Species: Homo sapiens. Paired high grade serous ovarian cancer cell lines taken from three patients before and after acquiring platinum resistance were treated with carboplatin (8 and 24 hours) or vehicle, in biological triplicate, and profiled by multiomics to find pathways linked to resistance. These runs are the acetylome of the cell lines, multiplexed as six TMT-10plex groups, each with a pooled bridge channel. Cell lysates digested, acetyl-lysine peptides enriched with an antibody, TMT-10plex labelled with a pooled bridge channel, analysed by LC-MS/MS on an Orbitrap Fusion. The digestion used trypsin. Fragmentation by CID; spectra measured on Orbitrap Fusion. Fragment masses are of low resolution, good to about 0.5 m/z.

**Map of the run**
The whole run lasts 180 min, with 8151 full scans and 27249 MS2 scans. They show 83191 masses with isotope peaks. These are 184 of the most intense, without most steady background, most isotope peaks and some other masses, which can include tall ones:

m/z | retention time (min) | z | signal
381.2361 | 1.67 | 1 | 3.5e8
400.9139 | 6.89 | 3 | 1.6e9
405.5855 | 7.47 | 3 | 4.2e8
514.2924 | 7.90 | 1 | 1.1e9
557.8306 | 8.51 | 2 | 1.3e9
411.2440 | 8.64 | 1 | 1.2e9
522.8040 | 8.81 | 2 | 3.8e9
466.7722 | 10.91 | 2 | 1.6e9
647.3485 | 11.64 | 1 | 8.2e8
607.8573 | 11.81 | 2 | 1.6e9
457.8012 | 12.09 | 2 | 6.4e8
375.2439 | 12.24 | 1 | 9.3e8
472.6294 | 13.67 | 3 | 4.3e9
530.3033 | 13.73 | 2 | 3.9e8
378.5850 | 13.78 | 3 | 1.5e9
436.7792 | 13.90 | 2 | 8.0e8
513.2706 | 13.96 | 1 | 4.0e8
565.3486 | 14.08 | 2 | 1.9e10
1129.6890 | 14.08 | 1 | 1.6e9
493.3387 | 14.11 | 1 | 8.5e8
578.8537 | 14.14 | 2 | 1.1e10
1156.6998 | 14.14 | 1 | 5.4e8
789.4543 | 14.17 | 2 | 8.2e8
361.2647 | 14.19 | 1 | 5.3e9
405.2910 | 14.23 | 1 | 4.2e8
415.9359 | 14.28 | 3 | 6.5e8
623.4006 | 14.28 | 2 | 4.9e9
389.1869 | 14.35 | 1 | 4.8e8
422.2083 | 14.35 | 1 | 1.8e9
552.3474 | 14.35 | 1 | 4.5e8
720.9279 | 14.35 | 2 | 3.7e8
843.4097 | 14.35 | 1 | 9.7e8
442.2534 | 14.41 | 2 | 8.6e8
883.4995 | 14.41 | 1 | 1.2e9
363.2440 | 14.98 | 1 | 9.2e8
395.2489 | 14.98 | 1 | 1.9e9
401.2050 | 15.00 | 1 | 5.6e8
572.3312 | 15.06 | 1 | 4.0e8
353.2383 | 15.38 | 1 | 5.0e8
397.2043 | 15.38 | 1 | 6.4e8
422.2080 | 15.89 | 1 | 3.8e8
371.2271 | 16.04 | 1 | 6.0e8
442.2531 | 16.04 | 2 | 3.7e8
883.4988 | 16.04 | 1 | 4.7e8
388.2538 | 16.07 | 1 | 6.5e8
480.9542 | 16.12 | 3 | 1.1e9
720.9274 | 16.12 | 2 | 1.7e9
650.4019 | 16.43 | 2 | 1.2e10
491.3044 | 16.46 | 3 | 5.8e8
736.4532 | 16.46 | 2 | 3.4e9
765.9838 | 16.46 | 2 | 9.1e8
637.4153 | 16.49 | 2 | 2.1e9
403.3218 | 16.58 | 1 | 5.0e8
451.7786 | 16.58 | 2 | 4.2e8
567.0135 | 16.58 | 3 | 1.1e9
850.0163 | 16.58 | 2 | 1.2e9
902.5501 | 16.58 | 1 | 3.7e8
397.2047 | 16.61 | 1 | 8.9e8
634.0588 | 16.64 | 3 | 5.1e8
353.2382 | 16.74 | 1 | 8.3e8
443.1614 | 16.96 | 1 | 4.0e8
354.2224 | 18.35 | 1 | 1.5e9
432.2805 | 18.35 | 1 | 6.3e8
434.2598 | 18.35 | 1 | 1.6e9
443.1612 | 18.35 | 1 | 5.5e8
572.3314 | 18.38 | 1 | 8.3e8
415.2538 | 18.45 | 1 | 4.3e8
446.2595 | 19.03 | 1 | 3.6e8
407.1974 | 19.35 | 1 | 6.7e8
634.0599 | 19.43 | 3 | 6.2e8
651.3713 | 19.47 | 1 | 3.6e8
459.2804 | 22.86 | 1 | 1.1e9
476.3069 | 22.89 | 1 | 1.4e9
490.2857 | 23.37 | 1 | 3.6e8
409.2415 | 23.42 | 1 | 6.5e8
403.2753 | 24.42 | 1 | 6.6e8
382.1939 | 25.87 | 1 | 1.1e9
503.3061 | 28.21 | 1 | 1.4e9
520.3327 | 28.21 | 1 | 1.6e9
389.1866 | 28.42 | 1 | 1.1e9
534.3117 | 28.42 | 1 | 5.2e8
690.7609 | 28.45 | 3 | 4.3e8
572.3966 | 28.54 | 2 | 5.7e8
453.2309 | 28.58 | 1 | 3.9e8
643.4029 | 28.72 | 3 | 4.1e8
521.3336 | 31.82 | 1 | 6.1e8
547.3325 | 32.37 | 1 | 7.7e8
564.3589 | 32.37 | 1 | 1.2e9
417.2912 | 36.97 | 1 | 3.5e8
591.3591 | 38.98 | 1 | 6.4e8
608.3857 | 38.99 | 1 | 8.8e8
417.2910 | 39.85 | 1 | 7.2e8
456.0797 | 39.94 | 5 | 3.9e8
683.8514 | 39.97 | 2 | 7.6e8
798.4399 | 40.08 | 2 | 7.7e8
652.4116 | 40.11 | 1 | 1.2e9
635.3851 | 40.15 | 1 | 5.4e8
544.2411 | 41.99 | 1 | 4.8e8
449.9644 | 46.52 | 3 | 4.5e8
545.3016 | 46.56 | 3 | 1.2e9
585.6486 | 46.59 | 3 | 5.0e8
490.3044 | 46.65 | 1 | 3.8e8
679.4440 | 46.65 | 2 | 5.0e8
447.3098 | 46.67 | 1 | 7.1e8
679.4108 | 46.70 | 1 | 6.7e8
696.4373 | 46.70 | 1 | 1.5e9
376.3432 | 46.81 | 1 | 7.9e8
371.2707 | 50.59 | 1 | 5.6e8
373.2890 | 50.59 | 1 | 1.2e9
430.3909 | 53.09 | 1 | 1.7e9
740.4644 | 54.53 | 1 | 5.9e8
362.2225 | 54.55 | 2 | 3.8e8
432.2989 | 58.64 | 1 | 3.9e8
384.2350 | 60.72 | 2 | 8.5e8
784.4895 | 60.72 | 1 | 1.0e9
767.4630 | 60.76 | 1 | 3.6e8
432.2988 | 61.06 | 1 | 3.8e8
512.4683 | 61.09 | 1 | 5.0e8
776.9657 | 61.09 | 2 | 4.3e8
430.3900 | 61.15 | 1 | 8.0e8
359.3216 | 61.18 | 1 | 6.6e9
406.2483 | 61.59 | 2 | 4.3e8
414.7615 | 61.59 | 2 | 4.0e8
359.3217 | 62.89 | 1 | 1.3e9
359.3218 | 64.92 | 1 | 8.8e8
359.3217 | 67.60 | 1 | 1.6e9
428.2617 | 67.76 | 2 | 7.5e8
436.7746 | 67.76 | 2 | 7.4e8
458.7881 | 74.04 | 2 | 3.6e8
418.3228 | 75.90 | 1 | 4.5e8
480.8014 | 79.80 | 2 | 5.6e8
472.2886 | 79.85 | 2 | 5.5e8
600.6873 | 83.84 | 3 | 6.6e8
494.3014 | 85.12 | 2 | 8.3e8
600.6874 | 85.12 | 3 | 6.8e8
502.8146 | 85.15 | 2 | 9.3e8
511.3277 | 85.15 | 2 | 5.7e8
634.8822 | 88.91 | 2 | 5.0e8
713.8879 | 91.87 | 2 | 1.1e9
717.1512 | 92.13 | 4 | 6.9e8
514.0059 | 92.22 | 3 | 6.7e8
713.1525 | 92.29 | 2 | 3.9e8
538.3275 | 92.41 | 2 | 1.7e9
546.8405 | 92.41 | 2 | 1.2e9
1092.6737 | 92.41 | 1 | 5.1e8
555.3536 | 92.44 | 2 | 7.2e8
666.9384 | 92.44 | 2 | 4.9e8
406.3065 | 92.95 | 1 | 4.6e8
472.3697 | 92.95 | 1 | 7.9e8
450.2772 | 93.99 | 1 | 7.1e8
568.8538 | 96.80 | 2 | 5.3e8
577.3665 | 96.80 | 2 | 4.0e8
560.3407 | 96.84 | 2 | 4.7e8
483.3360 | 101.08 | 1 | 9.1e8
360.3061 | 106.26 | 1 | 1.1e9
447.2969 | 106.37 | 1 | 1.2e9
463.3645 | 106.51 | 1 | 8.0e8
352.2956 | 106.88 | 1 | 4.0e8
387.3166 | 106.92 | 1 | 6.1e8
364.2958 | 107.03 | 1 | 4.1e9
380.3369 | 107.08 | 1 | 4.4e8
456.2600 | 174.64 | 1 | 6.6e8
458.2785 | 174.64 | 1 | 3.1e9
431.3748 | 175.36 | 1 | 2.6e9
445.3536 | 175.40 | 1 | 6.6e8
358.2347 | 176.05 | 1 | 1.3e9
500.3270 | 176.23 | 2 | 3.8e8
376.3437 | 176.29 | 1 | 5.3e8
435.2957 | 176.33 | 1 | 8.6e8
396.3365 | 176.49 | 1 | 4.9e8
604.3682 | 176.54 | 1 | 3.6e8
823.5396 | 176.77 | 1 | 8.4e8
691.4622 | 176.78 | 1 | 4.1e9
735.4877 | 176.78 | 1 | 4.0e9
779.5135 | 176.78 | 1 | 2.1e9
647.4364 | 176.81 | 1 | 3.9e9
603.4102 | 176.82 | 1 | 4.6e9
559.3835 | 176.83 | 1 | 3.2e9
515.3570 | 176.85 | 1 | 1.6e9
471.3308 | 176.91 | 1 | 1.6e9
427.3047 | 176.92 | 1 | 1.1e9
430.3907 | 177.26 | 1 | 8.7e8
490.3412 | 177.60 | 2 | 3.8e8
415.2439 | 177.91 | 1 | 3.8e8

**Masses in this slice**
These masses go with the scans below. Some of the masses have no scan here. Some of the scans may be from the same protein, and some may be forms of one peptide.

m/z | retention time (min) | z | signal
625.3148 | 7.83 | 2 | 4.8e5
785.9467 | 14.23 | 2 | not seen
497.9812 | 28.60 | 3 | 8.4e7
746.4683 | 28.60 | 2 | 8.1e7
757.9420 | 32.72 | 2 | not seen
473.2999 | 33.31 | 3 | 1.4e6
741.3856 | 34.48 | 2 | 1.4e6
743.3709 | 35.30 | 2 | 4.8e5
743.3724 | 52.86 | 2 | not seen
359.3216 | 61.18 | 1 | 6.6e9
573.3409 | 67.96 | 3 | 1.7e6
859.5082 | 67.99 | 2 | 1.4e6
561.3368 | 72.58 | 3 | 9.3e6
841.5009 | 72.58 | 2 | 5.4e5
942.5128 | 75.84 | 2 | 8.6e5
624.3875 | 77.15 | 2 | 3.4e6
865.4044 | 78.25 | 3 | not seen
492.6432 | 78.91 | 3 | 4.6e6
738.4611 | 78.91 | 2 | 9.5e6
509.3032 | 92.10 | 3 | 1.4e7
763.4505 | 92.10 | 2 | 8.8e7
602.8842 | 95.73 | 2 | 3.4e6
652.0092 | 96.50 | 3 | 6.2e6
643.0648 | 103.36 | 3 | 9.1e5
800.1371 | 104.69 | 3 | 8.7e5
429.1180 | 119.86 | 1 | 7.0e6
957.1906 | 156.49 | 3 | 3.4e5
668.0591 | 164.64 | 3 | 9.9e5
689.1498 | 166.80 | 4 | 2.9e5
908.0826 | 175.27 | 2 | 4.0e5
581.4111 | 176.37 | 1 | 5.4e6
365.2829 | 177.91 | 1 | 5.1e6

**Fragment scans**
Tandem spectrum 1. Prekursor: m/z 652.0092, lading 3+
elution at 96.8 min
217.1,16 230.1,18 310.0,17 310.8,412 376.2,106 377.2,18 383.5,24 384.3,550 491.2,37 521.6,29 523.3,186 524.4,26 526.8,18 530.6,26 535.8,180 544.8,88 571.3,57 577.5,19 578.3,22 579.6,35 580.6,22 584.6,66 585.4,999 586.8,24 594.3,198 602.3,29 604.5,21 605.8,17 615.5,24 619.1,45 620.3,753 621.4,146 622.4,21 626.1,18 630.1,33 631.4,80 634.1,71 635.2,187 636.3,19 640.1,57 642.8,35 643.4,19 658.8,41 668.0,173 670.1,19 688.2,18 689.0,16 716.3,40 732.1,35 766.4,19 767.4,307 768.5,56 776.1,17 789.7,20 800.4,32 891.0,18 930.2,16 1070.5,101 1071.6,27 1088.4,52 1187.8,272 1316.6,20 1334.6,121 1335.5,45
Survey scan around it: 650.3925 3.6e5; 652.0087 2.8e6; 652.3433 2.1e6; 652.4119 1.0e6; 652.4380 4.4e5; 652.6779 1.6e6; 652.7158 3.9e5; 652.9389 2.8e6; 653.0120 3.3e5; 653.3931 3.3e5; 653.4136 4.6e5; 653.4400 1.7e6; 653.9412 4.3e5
Candidate sequences:
1. [TMT6plex]-SSSQENLLDEVM[Oxidation]K[TMT6plex]: favoured
Protein: Girdin (CCDC88A, Q3V6T2), if the peptide is right
Assigned peaks: b3 = 491.2 | y2 = 523.3 | y2 iso1 = 524.4 | b8-H2O++ = 535.8 | b8++ = 544.8 | b4 = 619.1 | y9++ = 668.0 | b11++ = 716.3 | b8-H2O = 1070.5 | b8-H2O iso1 = 1071.6 | b8 = 1088.4

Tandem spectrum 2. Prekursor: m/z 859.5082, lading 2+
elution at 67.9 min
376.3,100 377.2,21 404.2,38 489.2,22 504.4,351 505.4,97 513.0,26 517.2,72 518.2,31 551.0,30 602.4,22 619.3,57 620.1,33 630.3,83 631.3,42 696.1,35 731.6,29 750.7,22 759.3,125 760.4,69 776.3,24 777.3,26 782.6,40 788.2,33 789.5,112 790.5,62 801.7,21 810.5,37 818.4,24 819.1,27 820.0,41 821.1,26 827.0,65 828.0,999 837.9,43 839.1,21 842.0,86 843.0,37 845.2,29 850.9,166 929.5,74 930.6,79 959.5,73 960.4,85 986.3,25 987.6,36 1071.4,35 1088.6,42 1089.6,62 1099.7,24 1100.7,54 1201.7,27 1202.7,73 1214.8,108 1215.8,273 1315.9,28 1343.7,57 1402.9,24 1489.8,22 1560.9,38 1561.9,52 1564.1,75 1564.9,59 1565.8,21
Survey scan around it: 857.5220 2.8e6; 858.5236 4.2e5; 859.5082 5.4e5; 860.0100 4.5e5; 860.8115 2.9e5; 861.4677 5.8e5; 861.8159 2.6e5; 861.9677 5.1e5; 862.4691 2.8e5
Candidate sequences:
1. [TMT6plex]-SSLLEK[Acetyl]GLDGAK[TMT6plex]: secure
Protein: Dermcidin (DCD, P81605), a common contaminant
Assigned peaks: y1 = 376.3 | y1 iso1 = 377.2 | b2 = 404.2 | a3 = 489.2 | y3 = 504.4 | y3 iso1 = 505.4 | b3 = 517.2 | b3 iso1 = 518.2 | y4 = 619.3 | b4 = 630.3 | b4 iso1 = 631.3 | b5 = 759.3 | b5 iso1 = 760.4 | y6 = 789.5 | y6 iso1 = 790.5 | b6 = 929.5 | y7 = 959.5 | y8 = 1088.6 | b8 = 1099.7 | y9 = 1201.7 | b9 = 1214.8

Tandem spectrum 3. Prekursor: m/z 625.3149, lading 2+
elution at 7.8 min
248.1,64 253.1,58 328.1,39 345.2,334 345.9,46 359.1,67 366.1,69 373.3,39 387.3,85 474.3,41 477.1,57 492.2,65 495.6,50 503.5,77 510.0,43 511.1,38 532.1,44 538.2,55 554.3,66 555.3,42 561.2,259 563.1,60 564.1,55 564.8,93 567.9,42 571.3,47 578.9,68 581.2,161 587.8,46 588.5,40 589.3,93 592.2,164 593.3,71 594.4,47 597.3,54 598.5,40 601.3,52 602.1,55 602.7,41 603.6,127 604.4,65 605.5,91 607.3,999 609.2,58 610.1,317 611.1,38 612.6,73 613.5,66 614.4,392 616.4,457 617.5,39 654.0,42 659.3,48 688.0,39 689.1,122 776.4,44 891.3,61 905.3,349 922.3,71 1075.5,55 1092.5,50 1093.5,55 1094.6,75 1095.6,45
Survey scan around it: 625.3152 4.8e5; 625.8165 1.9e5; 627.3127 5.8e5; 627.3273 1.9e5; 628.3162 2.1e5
Candidate sequences:
1. [TMT6plex]-ENSESEK[Acetyl]R: probable
Protein: Peptidyl-prolyl cis-trans isomerase G (PPIG, Q13427)
Assigned peaks: y2-NH3 = 328.1 | y2 = 345.2 | b1 = 359.1 | y3 = 474.3 | y4 = 561.2 | p-H2O++ = 616.4 | b4 = 689.1 | b5 = 776.4 | y7 = 891.3 | b6 = 905.3 | b7 = 1075.5

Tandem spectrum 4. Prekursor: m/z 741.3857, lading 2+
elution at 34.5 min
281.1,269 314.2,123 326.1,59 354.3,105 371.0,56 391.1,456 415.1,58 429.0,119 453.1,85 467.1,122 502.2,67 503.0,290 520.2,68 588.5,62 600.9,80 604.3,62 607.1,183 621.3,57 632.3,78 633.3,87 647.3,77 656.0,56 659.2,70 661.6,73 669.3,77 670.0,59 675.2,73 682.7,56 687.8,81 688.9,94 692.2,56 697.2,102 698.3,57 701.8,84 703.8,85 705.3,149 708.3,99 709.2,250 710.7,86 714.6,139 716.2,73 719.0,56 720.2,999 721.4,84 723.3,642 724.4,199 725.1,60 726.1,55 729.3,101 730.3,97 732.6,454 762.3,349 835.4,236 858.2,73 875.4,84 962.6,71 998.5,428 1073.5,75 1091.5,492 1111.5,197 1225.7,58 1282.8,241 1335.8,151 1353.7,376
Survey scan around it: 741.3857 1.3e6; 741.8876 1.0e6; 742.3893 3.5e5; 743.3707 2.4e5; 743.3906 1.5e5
Candidate sequences: no peptide assigned

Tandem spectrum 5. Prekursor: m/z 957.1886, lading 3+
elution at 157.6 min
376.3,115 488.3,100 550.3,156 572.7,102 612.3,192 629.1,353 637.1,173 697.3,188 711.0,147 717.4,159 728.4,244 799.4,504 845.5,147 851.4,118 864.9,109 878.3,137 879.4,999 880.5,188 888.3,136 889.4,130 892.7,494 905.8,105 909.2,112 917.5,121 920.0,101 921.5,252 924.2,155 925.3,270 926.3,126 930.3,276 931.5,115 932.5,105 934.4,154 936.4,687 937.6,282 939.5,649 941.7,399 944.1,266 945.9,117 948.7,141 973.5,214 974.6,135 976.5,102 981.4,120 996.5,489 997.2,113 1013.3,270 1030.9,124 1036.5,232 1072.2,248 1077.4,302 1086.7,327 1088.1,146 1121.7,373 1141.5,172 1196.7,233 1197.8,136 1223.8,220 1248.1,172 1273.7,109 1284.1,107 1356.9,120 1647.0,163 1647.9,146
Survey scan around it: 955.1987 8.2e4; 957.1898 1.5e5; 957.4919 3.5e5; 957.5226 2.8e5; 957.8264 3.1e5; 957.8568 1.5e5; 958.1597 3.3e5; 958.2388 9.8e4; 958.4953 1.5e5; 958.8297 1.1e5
Candidate sequences:
1. [TMT6plex]-TESALSYYEFLLHIQQQVNK[TMT6plex]: probable
Protein: Protein transport protein Sec24A (SEC24A, O95486)
Assigned peaks: y1 = 376.3 | y8++ = 612.3 | b10++ = 711.0 | y4 = 717.4 | y11++ = 799.4 | y5 = 845.5 | b13++ = 892.7 | y6 = 973.5 | y6 iso1 = 974.6 | b7 = 981.4 | b15++ = 1013.3 | b16++ = 1077.4 | y7 = 1086.7 | b17++ = 1141.5 | y8 = 1223.8 | b19++ = 1248.1 | b9 = 1273.7 | b12 = 1647.0 | b12 iso1 = 1647.9

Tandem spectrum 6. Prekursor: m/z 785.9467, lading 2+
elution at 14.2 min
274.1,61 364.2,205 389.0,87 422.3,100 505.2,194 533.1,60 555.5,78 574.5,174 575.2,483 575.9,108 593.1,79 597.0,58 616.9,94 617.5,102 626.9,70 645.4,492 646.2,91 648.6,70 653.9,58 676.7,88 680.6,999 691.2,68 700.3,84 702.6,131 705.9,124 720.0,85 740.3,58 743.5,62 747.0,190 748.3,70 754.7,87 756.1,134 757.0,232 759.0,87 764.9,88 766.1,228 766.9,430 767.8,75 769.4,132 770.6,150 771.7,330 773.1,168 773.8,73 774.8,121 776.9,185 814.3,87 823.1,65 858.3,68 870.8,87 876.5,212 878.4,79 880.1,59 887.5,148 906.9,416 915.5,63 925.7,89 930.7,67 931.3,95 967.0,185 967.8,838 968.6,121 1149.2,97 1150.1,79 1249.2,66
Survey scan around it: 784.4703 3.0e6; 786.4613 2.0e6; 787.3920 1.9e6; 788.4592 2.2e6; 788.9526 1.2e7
Candidate sequences: unknown

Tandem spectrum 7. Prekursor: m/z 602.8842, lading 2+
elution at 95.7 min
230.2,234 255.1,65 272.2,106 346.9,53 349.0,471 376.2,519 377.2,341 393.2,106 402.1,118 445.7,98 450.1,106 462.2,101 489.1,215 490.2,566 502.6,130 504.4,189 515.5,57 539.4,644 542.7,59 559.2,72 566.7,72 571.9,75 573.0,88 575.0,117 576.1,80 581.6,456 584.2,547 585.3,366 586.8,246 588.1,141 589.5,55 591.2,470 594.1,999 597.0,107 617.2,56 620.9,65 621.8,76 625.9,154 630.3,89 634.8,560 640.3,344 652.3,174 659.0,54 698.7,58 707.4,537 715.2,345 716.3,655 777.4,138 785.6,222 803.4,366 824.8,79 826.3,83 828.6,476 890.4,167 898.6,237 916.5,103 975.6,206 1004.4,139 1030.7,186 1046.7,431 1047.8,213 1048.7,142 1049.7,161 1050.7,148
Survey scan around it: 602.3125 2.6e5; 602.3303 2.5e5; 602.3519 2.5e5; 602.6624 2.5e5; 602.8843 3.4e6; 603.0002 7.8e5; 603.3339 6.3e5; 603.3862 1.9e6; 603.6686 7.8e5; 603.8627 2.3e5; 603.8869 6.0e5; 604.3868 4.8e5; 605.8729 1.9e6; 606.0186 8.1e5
Candidate sequences:
1. [TMT6plex]-FLLLSINR: secure
Protein: Alpha-1,3/1,6-mannosyltransferase ALG2 (ALG2, Q9H553)
Assigned peaks: a1 = 349.0 | y3 = 402.1 | a2 = 462.2 | y4 = 489.1 | b2 = 490.2 | p-H2O++ = 594.1 | y6 = 715.2 | b4 = 716.3 | b5-H2O = 785.6 | b5 = 803.4 | y7 = 828.6 | b6-H2O = 898.6 | b6 = 916.5 | b7 = 1030.7

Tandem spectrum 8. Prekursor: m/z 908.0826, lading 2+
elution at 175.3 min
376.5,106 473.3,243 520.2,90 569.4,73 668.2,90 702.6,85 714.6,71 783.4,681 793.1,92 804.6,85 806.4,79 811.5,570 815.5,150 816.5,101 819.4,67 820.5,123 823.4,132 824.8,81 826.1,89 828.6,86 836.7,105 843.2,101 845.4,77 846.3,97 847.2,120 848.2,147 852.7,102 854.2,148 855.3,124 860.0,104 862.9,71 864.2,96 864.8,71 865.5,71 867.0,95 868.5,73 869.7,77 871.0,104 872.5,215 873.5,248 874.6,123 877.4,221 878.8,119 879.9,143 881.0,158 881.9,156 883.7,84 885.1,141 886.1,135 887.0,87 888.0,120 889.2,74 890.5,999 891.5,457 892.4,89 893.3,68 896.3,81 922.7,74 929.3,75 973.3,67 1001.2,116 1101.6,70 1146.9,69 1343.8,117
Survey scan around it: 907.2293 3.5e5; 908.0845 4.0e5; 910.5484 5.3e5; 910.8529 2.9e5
Candidate sequences:
1. [TMT6plex]-LLLVFWEIVPK[TMT6plex]: probable
Protein: Coatomer subunit beta (COPB1, P53618)
Assigned peaks: y2 = 473.3 | b3 = 569.4 | b5 = 815.5 | b5 iso1 = 816.5

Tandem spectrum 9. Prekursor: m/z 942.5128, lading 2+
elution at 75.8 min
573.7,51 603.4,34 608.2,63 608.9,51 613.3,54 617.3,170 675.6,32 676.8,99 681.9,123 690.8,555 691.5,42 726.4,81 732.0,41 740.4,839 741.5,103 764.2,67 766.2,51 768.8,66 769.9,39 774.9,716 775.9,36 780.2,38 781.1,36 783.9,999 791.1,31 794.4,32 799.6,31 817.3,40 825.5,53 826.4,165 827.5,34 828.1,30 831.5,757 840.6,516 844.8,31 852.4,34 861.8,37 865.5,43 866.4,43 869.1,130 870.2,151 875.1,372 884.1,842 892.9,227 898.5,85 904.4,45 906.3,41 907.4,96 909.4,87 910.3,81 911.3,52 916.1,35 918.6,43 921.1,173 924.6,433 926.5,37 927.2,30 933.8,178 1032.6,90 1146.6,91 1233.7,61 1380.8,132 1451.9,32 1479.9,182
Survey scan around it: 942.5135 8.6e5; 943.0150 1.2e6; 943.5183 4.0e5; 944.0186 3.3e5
Candidate sequences:
1. [TMT6plex]-RNIQQYNSFVSLSV: secure
Protein: cAMP-dependent protein kinase type I-alpha regulatory subunit (PRKAR1A, P10644)
Assigned peaks: b3 = 613.3 | b8++ = 617.3 | b10++ = 740.4 | b4 = 741.5 | b12++ = 840.6 | b13++ = 884.1 | p-H2O++ = 933.8 | b6 = 1032.6 | b7 = 1146.6 | b8 = 1233.7 | b9 = 1380.8 | a10 = 1451.9 | b10 = 1479.9

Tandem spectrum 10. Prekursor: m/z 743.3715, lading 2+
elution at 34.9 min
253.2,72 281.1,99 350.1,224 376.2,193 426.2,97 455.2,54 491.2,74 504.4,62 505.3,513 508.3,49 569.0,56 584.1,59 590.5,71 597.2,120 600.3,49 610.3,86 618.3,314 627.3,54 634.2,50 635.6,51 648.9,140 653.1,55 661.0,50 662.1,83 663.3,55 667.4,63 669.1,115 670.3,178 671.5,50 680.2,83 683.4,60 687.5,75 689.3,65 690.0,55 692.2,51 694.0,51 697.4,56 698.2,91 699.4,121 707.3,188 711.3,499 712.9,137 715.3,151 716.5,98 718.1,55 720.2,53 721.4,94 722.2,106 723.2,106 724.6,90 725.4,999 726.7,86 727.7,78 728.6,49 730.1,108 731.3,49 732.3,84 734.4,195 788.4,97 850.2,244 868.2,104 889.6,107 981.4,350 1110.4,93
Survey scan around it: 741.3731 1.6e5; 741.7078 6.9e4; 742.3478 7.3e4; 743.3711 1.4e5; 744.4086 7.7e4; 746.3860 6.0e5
Candidate sequences:
1. [Acetyl]-M[Oxidation]EDYTK[Acetyl]IEK[TMT6plex]: secure
Protein: Cyclin-dependent kinase 1 (CDK1, P06493)
Assigned peaks: y1 = 376.2 | y2 = 505.3 | b4 = 597.2 | y3-H2O = 600.3 | y3 = 618.3 | y8++ = 648.9 | b5-H2O = 680.2 | b5 = 698.2 | p-H2O++ = 734.4 | y4 = 788.4 | b6-H2O = 850.2 | b6 = 868.2 | y5 = 889.6 | b7 = 981.4 | b8 = 1110.4

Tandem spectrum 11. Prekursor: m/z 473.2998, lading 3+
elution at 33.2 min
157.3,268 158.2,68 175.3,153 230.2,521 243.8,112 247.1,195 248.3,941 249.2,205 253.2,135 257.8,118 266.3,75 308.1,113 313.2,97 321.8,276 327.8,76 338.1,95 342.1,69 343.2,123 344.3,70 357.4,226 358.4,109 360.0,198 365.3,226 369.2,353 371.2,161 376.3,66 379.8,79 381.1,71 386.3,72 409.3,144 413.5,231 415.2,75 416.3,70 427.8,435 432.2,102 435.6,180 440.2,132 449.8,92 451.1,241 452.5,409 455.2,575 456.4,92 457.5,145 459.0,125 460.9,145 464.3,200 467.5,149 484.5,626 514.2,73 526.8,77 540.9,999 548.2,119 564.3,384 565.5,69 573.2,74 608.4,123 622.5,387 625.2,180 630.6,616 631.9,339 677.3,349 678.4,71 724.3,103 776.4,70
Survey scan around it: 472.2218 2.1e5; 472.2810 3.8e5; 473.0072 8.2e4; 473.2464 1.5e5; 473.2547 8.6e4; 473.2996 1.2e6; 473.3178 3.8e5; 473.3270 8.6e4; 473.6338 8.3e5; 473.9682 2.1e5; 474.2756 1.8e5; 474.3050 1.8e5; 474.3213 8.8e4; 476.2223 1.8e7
Candidate sequences:
1. [TMT6plex]-RQQVLLLYR: secure
Protein: LYR motif-containing protein 2 (LYRM2, Q9NU23)
Assigned peaks: b2++ = 257.8 | b3++ = 321.8 | y2 = 338.1 | b4++ = 371.2 | b1 = 386.3 | b5++ = 427.8 | y3 = 451.1 | y7++ = 452.5 | p-H2O+++ = 467.5 | b6++ = 484.5 | b2 = 514.2 | b7++ = 540.9 | y4 = 564.3 | b8++ = 622.5 | b3-NH3 = 625.2 | y5 = 677.3 | y5 iso1 = 678.4 | y6 = 776.4

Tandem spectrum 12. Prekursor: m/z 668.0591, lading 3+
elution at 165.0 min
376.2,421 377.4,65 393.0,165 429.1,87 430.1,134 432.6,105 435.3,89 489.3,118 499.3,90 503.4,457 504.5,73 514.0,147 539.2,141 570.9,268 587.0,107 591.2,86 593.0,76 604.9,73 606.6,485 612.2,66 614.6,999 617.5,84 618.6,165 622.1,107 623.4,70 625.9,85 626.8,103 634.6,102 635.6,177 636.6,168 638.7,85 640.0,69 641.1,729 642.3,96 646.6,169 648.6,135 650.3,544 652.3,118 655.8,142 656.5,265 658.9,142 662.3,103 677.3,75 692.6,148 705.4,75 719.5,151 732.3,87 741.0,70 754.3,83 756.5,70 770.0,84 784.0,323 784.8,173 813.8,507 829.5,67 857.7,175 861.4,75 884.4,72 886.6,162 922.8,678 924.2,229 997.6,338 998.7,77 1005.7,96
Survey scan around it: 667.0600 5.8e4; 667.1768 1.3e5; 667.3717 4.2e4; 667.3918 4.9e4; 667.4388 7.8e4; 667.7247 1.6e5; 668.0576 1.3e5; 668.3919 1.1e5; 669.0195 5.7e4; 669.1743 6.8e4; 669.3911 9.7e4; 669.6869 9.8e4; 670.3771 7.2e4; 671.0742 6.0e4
Candidate sequences: not identified

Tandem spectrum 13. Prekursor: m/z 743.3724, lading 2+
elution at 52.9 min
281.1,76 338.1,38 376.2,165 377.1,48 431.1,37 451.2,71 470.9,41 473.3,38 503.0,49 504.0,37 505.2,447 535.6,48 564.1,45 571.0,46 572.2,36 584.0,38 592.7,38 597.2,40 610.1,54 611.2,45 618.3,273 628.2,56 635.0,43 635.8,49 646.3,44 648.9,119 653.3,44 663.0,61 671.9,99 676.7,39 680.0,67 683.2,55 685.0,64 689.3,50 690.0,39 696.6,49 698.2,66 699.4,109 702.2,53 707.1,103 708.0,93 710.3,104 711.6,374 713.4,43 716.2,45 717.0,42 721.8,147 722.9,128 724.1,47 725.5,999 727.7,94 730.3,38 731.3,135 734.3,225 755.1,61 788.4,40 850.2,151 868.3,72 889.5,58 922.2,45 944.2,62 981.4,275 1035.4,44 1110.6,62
Same precursor as scan 10, but 18 min later. Recurring here: scan 10's b6, b7, y1, y2, y3, y4, y5 and y8++.
Candidate sequences:
1. [Acetyl]-M[Oxidation]EDYTK[Acetyl]IEK[TMT6plex]: secure
Protein: Cyclin-dependent kinase 1 (CDK1, P06493)
Assigned peaks: y1 = 376.2 | y1 iso1 = 377.1 | y2 = 505.2 | b4 = 597.2 | y3 = 618.3 | y8++ = 648.9 | b5 = 698.2 | p-H2O++ = 734.3 | y4 = 788.4 | b6-H2O = 850.2 | b6 = 868.3 | y5 = 889.5 | b7 = 981.4

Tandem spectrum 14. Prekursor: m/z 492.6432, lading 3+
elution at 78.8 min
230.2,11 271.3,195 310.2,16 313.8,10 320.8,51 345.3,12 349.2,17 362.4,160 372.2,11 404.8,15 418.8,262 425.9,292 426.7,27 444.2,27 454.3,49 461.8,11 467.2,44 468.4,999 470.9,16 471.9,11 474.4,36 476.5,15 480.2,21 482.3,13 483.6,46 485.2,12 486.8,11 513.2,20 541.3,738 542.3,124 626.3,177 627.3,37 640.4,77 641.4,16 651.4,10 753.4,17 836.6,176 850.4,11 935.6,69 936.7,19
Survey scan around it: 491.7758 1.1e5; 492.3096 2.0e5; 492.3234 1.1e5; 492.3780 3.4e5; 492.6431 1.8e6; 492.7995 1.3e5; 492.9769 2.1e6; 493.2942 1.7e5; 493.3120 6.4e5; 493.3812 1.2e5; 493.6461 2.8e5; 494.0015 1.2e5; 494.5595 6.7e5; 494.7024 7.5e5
Candidate sequences:
1. [TMT6plex]-GPELPLVPVK[Acetyl]R: secure
Protein: U5 small nuclear ribonucleoprotein 40 kDa protein (SNRNP40, Q96DI7)
Assigned peaks: y4++ = 271.3 | y5++ = 320.8 | b5++ = 362.4 | b6++ = 418.8 | y7++ = 425.9 | y3 = 444.2 | b7++ = 468.4 | b3 = 513.2 | y4 = 541.3 | y4 iso1 = 542.3 | b4 = 626.3 | b4 iso1 = 627.3 | y5 = 640.4 | y5 iso1 = 641.4 | y6 = 753.4 | y7 = 850.4 | b7 = 935.6 | b7 iso1 = 936.7

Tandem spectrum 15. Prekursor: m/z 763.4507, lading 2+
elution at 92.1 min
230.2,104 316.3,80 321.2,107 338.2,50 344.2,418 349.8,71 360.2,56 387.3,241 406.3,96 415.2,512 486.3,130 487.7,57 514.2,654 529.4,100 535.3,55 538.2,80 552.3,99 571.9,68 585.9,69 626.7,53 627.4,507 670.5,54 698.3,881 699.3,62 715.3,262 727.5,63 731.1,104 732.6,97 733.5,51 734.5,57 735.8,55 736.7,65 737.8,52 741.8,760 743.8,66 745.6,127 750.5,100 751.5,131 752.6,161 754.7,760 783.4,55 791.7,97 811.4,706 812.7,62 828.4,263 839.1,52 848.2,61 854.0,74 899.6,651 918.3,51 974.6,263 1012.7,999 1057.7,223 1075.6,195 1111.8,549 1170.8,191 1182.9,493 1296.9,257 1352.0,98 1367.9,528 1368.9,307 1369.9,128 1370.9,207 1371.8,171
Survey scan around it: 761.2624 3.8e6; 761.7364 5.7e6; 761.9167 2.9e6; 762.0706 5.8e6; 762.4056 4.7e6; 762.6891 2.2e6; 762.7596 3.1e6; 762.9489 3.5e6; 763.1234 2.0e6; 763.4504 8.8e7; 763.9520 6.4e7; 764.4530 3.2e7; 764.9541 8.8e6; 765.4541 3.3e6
Candidate sequences:
1. [TMT6plex]-NAVLAIYTIYR: secure
Protein: Coatomer subunit beta (COPB1, P53618)
Assigned peaks: a1 = 316.3 | y2-NH3 = 321.2 | y2 = 338.2 | b1 = 344.2 | a2 = 387.3 | b2 = 415.2 | a3 = 486.3 | b3 = 514.2 | y4-NH3 = 535.3 | y4 = 552.3 | b4 = 627.4 | a5 = 670.5 | b5 = 698.3 | b5 iso1 = 699.3 | y5 = 715.3 | p-H2O++ = 754.7 | a6 = 783.4 | b6 = 811.4 | y6 = 828.4 | y7 = 899.6 | b7 = 974.6 | y8 = 1012.7 | b8-H2O = 1057.7 | b8 = 1075.6 | y9 = 1111.8 | b9-H2O = 1170.8 | y10 = 1182.9 | b10 = 1352.0

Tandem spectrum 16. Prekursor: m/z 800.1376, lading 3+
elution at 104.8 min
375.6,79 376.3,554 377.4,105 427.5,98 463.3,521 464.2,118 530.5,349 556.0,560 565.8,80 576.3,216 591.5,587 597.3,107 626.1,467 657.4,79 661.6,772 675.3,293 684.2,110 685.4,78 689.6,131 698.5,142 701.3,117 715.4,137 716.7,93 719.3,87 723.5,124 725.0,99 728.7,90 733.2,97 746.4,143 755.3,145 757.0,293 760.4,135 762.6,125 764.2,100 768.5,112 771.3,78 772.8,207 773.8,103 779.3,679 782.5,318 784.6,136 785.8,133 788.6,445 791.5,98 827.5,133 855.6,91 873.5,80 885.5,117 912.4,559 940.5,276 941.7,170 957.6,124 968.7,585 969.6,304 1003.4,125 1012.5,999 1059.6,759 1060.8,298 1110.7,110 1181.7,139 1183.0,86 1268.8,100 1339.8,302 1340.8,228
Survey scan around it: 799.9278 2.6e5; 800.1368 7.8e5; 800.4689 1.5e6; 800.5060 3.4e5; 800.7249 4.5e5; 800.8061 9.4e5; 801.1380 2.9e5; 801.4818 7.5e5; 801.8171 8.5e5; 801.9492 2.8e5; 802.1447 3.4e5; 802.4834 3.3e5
Candidate sequences:
1. [TMT6plex]-EIQNLIK[Acetyl]ASAPESGLLSK[TMT6plex]: secure
Protein: Isochorismatase domain-containing protein 1 (ISOC1, Q96CN7)
Assigned peaks: y1 = 376.3 | y1 iso1 = 377.4 | y2 = 463.3 | y2 iso1 = 464.2 | y8++ = 530.5 | b7++ = 556.0 | y9++ = 565.8 | y3 = 576.3 | b8++ = 591.5 | b9-H2O++ = 626.1 | b10-H2O++ = 661.6 | y4 = 689.6 | y5 = 746.4 | b5 = 827.5 | b14++ = 855.6 | b15++ = 912.4 | b6 = 940.5 | b6 iso1 = 941.7 | b16++ = 968.7 | b17++ = 1012.5 | y8 = 1059.6 | y8 iso1 = 1060.8 | b7 = 1110.7 | b8 = 1181.7 | b9 = 1268.8 | b10 = 1339.8 | b10 iso1 = 1340.8

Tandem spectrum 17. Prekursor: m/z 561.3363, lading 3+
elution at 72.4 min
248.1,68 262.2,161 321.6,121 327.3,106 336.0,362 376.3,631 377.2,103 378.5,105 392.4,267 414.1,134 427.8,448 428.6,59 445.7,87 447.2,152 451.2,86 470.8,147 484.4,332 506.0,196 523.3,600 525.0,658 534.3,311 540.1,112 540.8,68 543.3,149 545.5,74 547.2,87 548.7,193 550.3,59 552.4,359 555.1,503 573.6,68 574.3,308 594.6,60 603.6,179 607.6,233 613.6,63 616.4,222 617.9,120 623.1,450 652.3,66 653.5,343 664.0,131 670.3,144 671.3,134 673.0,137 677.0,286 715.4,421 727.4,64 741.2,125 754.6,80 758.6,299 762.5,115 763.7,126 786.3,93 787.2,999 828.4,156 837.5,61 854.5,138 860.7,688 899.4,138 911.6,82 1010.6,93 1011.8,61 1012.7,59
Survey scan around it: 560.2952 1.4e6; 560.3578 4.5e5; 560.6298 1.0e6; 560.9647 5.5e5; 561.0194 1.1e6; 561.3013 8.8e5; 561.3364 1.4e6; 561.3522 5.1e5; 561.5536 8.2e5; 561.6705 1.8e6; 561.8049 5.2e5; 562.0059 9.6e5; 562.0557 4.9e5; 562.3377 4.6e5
Compared with scan 15, this peptide measures about 156.10 Da heavier. Recurring here: scan 15's y4, y5, y6 and y7. Shifted by that mass: that scan's b3 to 670.3 (b4 here), b5 to 854.5 (b6 here).
Candidate sequences:
1. [TMT6plex]-RNAVLAIYTIYR: secure
Protein: Coatomer subunit beta (COPB1, P53618)
Assigned peaks: b4++ = 336.0 | b5++ = 392.4 | b6++ = 427.8 | y3 = 451.2 | b7++ = 484.4 | a3 = 543.3 | y4 = 552.4 | b9-H2O++ = 607.6 | b9++ = 616.4 | b4-H2O = 652.3 | b10-H2O++ = 664.0 | b4 = 670.3 | b10++ = 673.0 | y5 = 715.4 | b11++ = 754.6 | y6 = 828.4 | b6-NH3 = 837.5 | b6 = 854.5 | y7 = 899.4

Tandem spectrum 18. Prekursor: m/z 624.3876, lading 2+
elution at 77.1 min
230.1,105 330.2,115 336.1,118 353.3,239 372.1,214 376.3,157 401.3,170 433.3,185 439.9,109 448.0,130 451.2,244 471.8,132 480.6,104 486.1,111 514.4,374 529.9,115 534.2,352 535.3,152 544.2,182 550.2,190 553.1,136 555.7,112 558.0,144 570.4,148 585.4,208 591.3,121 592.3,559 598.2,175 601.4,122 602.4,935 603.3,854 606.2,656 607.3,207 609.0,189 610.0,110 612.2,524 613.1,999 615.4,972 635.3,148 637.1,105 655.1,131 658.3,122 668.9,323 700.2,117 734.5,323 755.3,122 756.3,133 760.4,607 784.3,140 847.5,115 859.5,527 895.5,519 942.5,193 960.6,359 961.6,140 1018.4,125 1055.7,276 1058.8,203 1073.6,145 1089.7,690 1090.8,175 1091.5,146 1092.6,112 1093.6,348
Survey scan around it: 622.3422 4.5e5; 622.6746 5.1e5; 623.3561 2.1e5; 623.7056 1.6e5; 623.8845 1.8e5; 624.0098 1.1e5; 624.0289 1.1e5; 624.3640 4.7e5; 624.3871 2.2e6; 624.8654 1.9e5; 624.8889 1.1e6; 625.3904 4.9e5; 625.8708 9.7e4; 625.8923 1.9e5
Candidate sequences:
1. [TMT6plex]-GNIVFVTLR: secure
Protein: WD repeat-containing protein 3 (WDR3, Q9UNX4)
Assigned peaks: b2 = 401.3 | b3 = 514.4 | b4 = 613.1 | p-H2O++ = 615.4 | y5 = 635.3 | y6 = 734.5 | b5 = 760.4 | y7 = 847.5 | b6 = 859.5 | b7-H2O = 942.5 | b7 = 960.6 | b8-H2O = 1055.7 | b8 = 1073.6

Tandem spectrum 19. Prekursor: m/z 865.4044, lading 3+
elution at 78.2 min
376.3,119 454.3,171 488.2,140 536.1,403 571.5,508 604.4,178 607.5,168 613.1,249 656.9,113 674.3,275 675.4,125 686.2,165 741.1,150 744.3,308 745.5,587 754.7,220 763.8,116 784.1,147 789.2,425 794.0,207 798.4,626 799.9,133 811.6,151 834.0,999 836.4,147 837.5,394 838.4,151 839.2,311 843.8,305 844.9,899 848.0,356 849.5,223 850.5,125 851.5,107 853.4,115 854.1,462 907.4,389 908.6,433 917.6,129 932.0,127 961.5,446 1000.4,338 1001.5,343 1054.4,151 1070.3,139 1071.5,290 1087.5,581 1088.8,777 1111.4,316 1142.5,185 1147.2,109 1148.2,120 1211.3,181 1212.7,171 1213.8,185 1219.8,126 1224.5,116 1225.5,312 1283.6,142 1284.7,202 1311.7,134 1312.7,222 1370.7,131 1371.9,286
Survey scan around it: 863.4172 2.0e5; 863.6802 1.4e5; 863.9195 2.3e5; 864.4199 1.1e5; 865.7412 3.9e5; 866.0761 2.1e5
Candidate sequences:
1. [TMT6plex]-AWQEYYAAASHSYYWNAQR: secure
Protein: Probable ATP-dependent RNA helicase DDX20 (DDX20, Q9UHI6)
Assigned peaks: y4 = 488.2 | y9++ = 613.1 | y5 = 674.3 | y5 iso1 = 675.4 | b4 = 744.3 | b11-H2O++ = 745.5 | b12++ = 798.4 | y6 = 837.5 | y6 iso1 = 838.4 | y14++ = 844.9 | b5 = 907.4 | y7 = 1000.4 | y17++ or b15++ = 1054.4 | y8 = 1087.5 | b16++ = 1111.4 | b8 = 1212.7 | y9 = 1224.5 | b9 = 1283.6 | y10 = 1311.7 | b10 = 1370.7

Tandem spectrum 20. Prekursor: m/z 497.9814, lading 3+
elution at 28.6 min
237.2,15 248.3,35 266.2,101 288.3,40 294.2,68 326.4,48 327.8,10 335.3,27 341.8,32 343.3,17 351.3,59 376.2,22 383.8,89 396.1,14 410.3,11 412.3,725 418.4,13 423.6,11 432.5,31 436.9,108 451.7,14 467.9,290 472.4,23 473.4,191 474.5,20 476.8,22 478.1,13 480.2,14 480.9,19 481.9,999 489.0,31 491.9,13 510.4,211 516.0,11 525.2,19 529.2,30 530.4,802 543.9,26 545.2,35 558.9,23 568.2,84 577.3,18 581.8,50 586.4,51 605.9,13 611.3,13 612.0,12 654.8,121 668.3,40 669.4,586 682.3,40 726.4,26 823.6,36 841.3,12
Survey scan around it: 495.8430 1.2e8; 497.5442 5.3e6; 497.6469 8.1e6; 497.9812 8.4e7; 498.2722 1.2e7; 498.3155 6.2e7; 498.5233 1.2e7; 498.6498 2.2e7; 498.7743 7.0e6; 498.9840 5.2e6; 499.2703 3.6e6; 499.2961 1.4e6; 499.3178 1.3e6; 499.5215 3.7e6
Candidate sequences:
1. [TMT6plex]-APTK[Acetyl]PPVGPK[TMT6plex]: secure
Protein: ELL-associated factor 1 (EAF1, Q96JC9)
Assigned peaks: b4++ = 335.3 | y1 = 376.2 | b5++ = 383.8 | y6++ = 412.3 | b6++ = 432.5 | y2 = 473.4 | y2 iso1 = 474.5 | b7++ = 481.9 | b8++ = 510.4 | y3 = 530.4 | b9++ = 558.9 | b4 = 669.4 | y5 = 726.4 | y6 = 823.6

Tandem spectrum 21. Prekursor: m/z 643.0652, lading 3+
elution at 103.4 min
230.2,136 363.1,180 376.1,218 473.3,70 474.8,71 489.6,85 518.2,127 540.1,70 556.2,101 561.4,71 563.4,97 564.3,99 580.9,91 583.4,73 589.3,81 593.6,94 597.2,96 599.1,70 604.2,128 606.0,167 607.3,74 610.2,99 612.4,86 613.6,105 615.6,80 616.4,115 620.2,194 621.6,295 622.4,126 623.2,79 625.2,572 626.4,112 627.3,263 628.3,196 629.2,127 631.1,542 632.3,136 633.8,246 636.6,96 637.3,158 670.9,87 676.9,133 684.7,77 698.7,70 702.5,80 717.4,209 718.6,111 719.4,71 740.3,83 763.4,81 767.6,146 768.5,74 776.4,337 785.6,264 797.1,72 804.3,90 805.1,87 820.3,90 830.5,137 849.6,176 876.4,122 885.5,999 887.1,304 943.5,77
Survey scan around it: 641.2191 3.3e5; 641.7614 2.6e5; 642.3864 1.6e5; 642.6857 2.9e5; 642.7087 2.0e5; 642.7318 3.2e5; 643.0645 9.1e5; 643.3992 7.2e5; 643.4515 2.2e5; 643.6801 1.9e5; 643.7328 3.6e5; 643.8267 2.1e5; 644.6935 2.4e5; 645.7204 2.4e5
Candidate sequences:
1. [TMT6plex]-FNILILYSTTRK[TMT6plex]: secure
Protein: F-box only protein 4 (FBXO4, Q9UKT5)
Assigned peaks: y1 = 376.1 | b2-H2O = 473.3 | b3 = 604.2 | y8++ = 606.0 | p-H2O+++ = 637.3 | b4 = 717.4 | b4 iso1 = 718.6 | b11++ or y11++ = 776.4 | b5 = 830.5 | b6 = 943.5

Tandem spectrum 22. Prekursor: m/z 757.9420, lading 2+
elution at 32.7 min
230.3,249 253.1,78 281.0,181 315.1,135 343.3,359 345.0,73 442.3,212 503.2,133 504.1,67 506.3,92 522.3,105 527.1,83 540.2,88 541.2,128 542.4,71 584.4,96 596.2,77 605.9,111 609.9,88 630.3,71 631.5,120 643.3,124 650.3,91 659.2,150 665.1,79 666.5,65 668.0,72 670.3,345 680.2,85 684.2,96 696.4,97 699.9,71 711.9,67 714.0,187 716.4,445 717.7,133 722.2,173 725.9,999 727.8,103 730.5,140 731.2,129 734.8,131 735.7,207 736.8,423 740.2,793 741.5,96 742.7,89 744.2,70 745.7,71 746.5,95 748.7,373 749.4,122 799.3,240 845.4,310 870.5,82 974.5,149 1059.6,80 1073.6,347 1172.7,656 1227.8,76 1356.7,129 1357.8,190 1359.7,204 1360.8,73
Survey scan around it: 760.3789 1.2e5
Candidate sequences:
1. [TMT6plex]-IVVEEGSK[Acetyl]NIR: secure
Protein: Pyruvate dehydrogenase protein X component, mitochondrial (PDHX, O00330)
Assigned peaks: a1 = 315.1 | b1 = 343.3 | b2 = 442.3 | b3 = 541.2 | y5 = 659.2 | b4 = 670.3 | y6 = 716.4 | p-H2O++ = 748.7 | b5 = 799.3 | y7 = 845.4 | y8 = 974.5 | y9 = 1073.6 | y10 = 1172.7 | b9 = 1227.8

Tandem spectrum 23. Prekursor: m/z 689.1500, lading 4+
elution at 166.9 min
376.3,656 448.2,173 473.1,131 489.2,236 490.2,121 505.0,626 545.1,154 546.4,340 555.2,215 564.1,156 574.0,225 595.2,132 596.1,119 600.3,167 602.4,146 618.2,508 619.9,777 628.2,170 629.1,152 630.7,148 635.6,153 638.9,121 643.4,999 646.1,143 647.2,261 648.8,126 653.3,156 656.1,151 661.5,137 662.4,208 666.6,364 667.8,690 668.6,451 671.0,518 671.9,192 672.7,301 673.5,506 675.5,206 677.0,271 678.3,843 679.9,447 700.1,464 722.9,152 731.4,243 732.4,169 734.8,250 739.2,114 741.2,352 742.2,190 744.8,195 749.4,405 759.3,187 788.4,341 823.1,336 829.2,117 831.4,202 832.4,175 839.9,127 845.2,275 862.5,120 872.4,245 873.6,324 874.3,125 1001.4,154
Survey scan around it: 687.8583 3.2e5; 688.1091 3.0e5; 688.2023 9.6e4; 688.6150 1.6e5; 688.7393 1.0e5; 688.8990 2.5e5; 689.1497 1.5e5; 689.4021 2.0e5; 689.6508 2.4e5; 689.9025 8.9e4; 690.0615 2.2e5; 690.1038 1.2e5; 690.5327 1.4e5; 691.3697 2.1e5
Candidate sequences:
1. [TMT6plex]-ANNPGIVLTFVLPTEQFHLGK[TMT6plex]: secure
Protein: Probable ATP-dependent RNA helicase DDX56 (DDX56, Q9NY93)
Assigned peaks: y1 = 376.3 | y3 = 546.4 | b10-H2O++ = 619.9 | y9++ = 643.4 | b11++ = 678.3 | y10++ = 700.1 | y11++ = 749.4 | y12++ = 823.1 | y13++ = 873.6

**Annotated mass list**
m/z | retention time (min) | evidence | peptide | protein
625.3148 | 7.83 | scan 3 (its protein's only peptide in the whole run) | [TMT6plex]-ENSESEK[Acetyl]R | PPIG (rests on one peptide)
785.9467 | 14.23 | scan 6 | not assigned | -
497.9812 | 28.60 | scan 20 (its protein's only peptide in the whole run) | [TMT6plex]-APTK[Acetyl]PPVGPK[TMT6plex] | EAF1 (rests on one peptide)
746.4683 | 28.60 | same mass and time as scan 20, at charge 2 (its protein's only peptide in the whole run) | [TMT6plex]-APTK[Acetyl]PPVGPK[TMT6plex] | EAF1 (rests on one peptide)
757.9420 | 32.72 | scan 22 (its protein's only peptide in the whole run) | [TMT6plex]-IVVEEGSK[Acetyl]NIR | PDHX (rests on one peptide)
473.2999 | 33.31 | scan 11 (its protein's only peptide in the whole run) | [TMT6plex]-RQQVLLLYR | LYRM2 (rests on one peptide)
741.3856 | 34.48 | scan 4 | not assigned | -
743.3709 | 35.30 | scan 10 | [Acetyl]-M[Oxidation]EDYTK[Acetyl]IEK[TMT6plex] | CDK1
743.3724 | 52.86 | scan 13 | [Acetyl]-M[Oxidation]EDYTK[Acetyl]IEK[TMT6plex] | CDK1
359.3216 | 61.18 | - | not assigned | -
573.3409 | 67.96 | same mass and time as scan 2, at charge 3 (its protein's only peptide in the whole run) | [TMT6plex]-SSLLEK[Acetyl]GLDGAK[TMT6plex] | DCD, a contaminant (rests on one peptide)
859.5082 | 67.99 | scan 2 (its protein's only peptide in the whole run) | [TMT6plex]-SSLLEK[Acetyl]GLDGAK[TMT6plex] | DCD, a contaminant (rests on one peptide)
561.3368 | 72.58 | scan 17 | [TMT6plex]-RNAVLAIYTIYR | COPB1
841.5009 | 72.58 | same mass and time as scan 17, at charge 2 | [TMT6plex]-RNAVLAIYTIYR | COPB1
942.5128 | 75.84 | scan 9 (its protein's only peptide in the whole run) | [TMT6plex]-RNIQQYNSFVSLSV | PRKAR1A (rests on one peptide)
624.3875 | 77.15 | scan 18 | [TMT6plex]-GNIVFVTLR | WDR3
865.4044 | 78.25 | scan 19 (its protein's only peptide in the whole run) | [TMT6plex]-AWQEYYAAASHSYYWNAQR | DDX20 (rests on one peptide)
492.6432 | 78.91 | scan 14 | [TMT6plex]-GPELPLVPVK[Acetyl]R | SNRNP40
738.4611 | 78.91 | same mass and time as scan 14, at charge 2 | [TMT6plex]-GPELPLVPVK[Acetyl]R | SNRNP40
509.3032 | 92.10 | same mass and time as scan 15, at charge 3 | [TMT6plex]-NAVLAIYTIYR | COPB1
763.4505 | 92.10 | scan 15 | [TMT6plex]-NAVLAIYTIYR | COPB1
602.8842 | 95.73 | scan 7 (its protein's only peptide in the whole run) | [TMT6plex]-FLLLSINR | ALG2 (rests on one peptide)
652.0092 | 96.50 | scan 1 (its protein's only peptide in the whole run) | [TMT6plex]-SSSQENLLDEVM[Oxidation]K[TMT6plex] (uncertain) | CCDC88A, if the peptide is right (rests on one peptide)
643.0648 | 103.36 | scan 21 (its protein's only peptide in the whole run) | [TMT6plex]-FNILILYSTTRK[TMT6plex] | FBXO4 (rests on one peptide)
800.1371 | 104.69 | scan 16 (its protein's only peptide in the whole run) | [TMT6plex]-EIQNLIK[Acetyl]ASAPESGLLSK[TMT6plex] | ISOC1 (rests on one peptide)
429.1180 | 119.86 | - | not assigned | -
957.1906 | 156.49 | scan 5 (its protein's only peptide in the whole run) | [TMT6plex]-TESALSYYEFLLHIQQQVNK[TMT6plex] | SEC24A (rests on one peptide)
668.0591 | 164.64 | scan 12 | not assigned | -
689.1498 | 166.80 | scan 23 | [TMT6plex]-ANNPGIVLTFVLPTEQFHLGK[TMT6plex] | DDX56
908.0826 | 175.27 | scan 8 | [TMT6plex]-LLLVFWEIVPK[TMT6plex] | COPB1
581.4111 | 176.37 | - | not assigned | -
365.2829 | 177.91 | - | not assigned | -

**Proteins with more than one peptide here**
- Scans 8, 15 and 17: 3 peptides of Coatomer subunit beta (COPB1, P53618). These scans cover residues 77-87 and 153-164 of its 953 residues.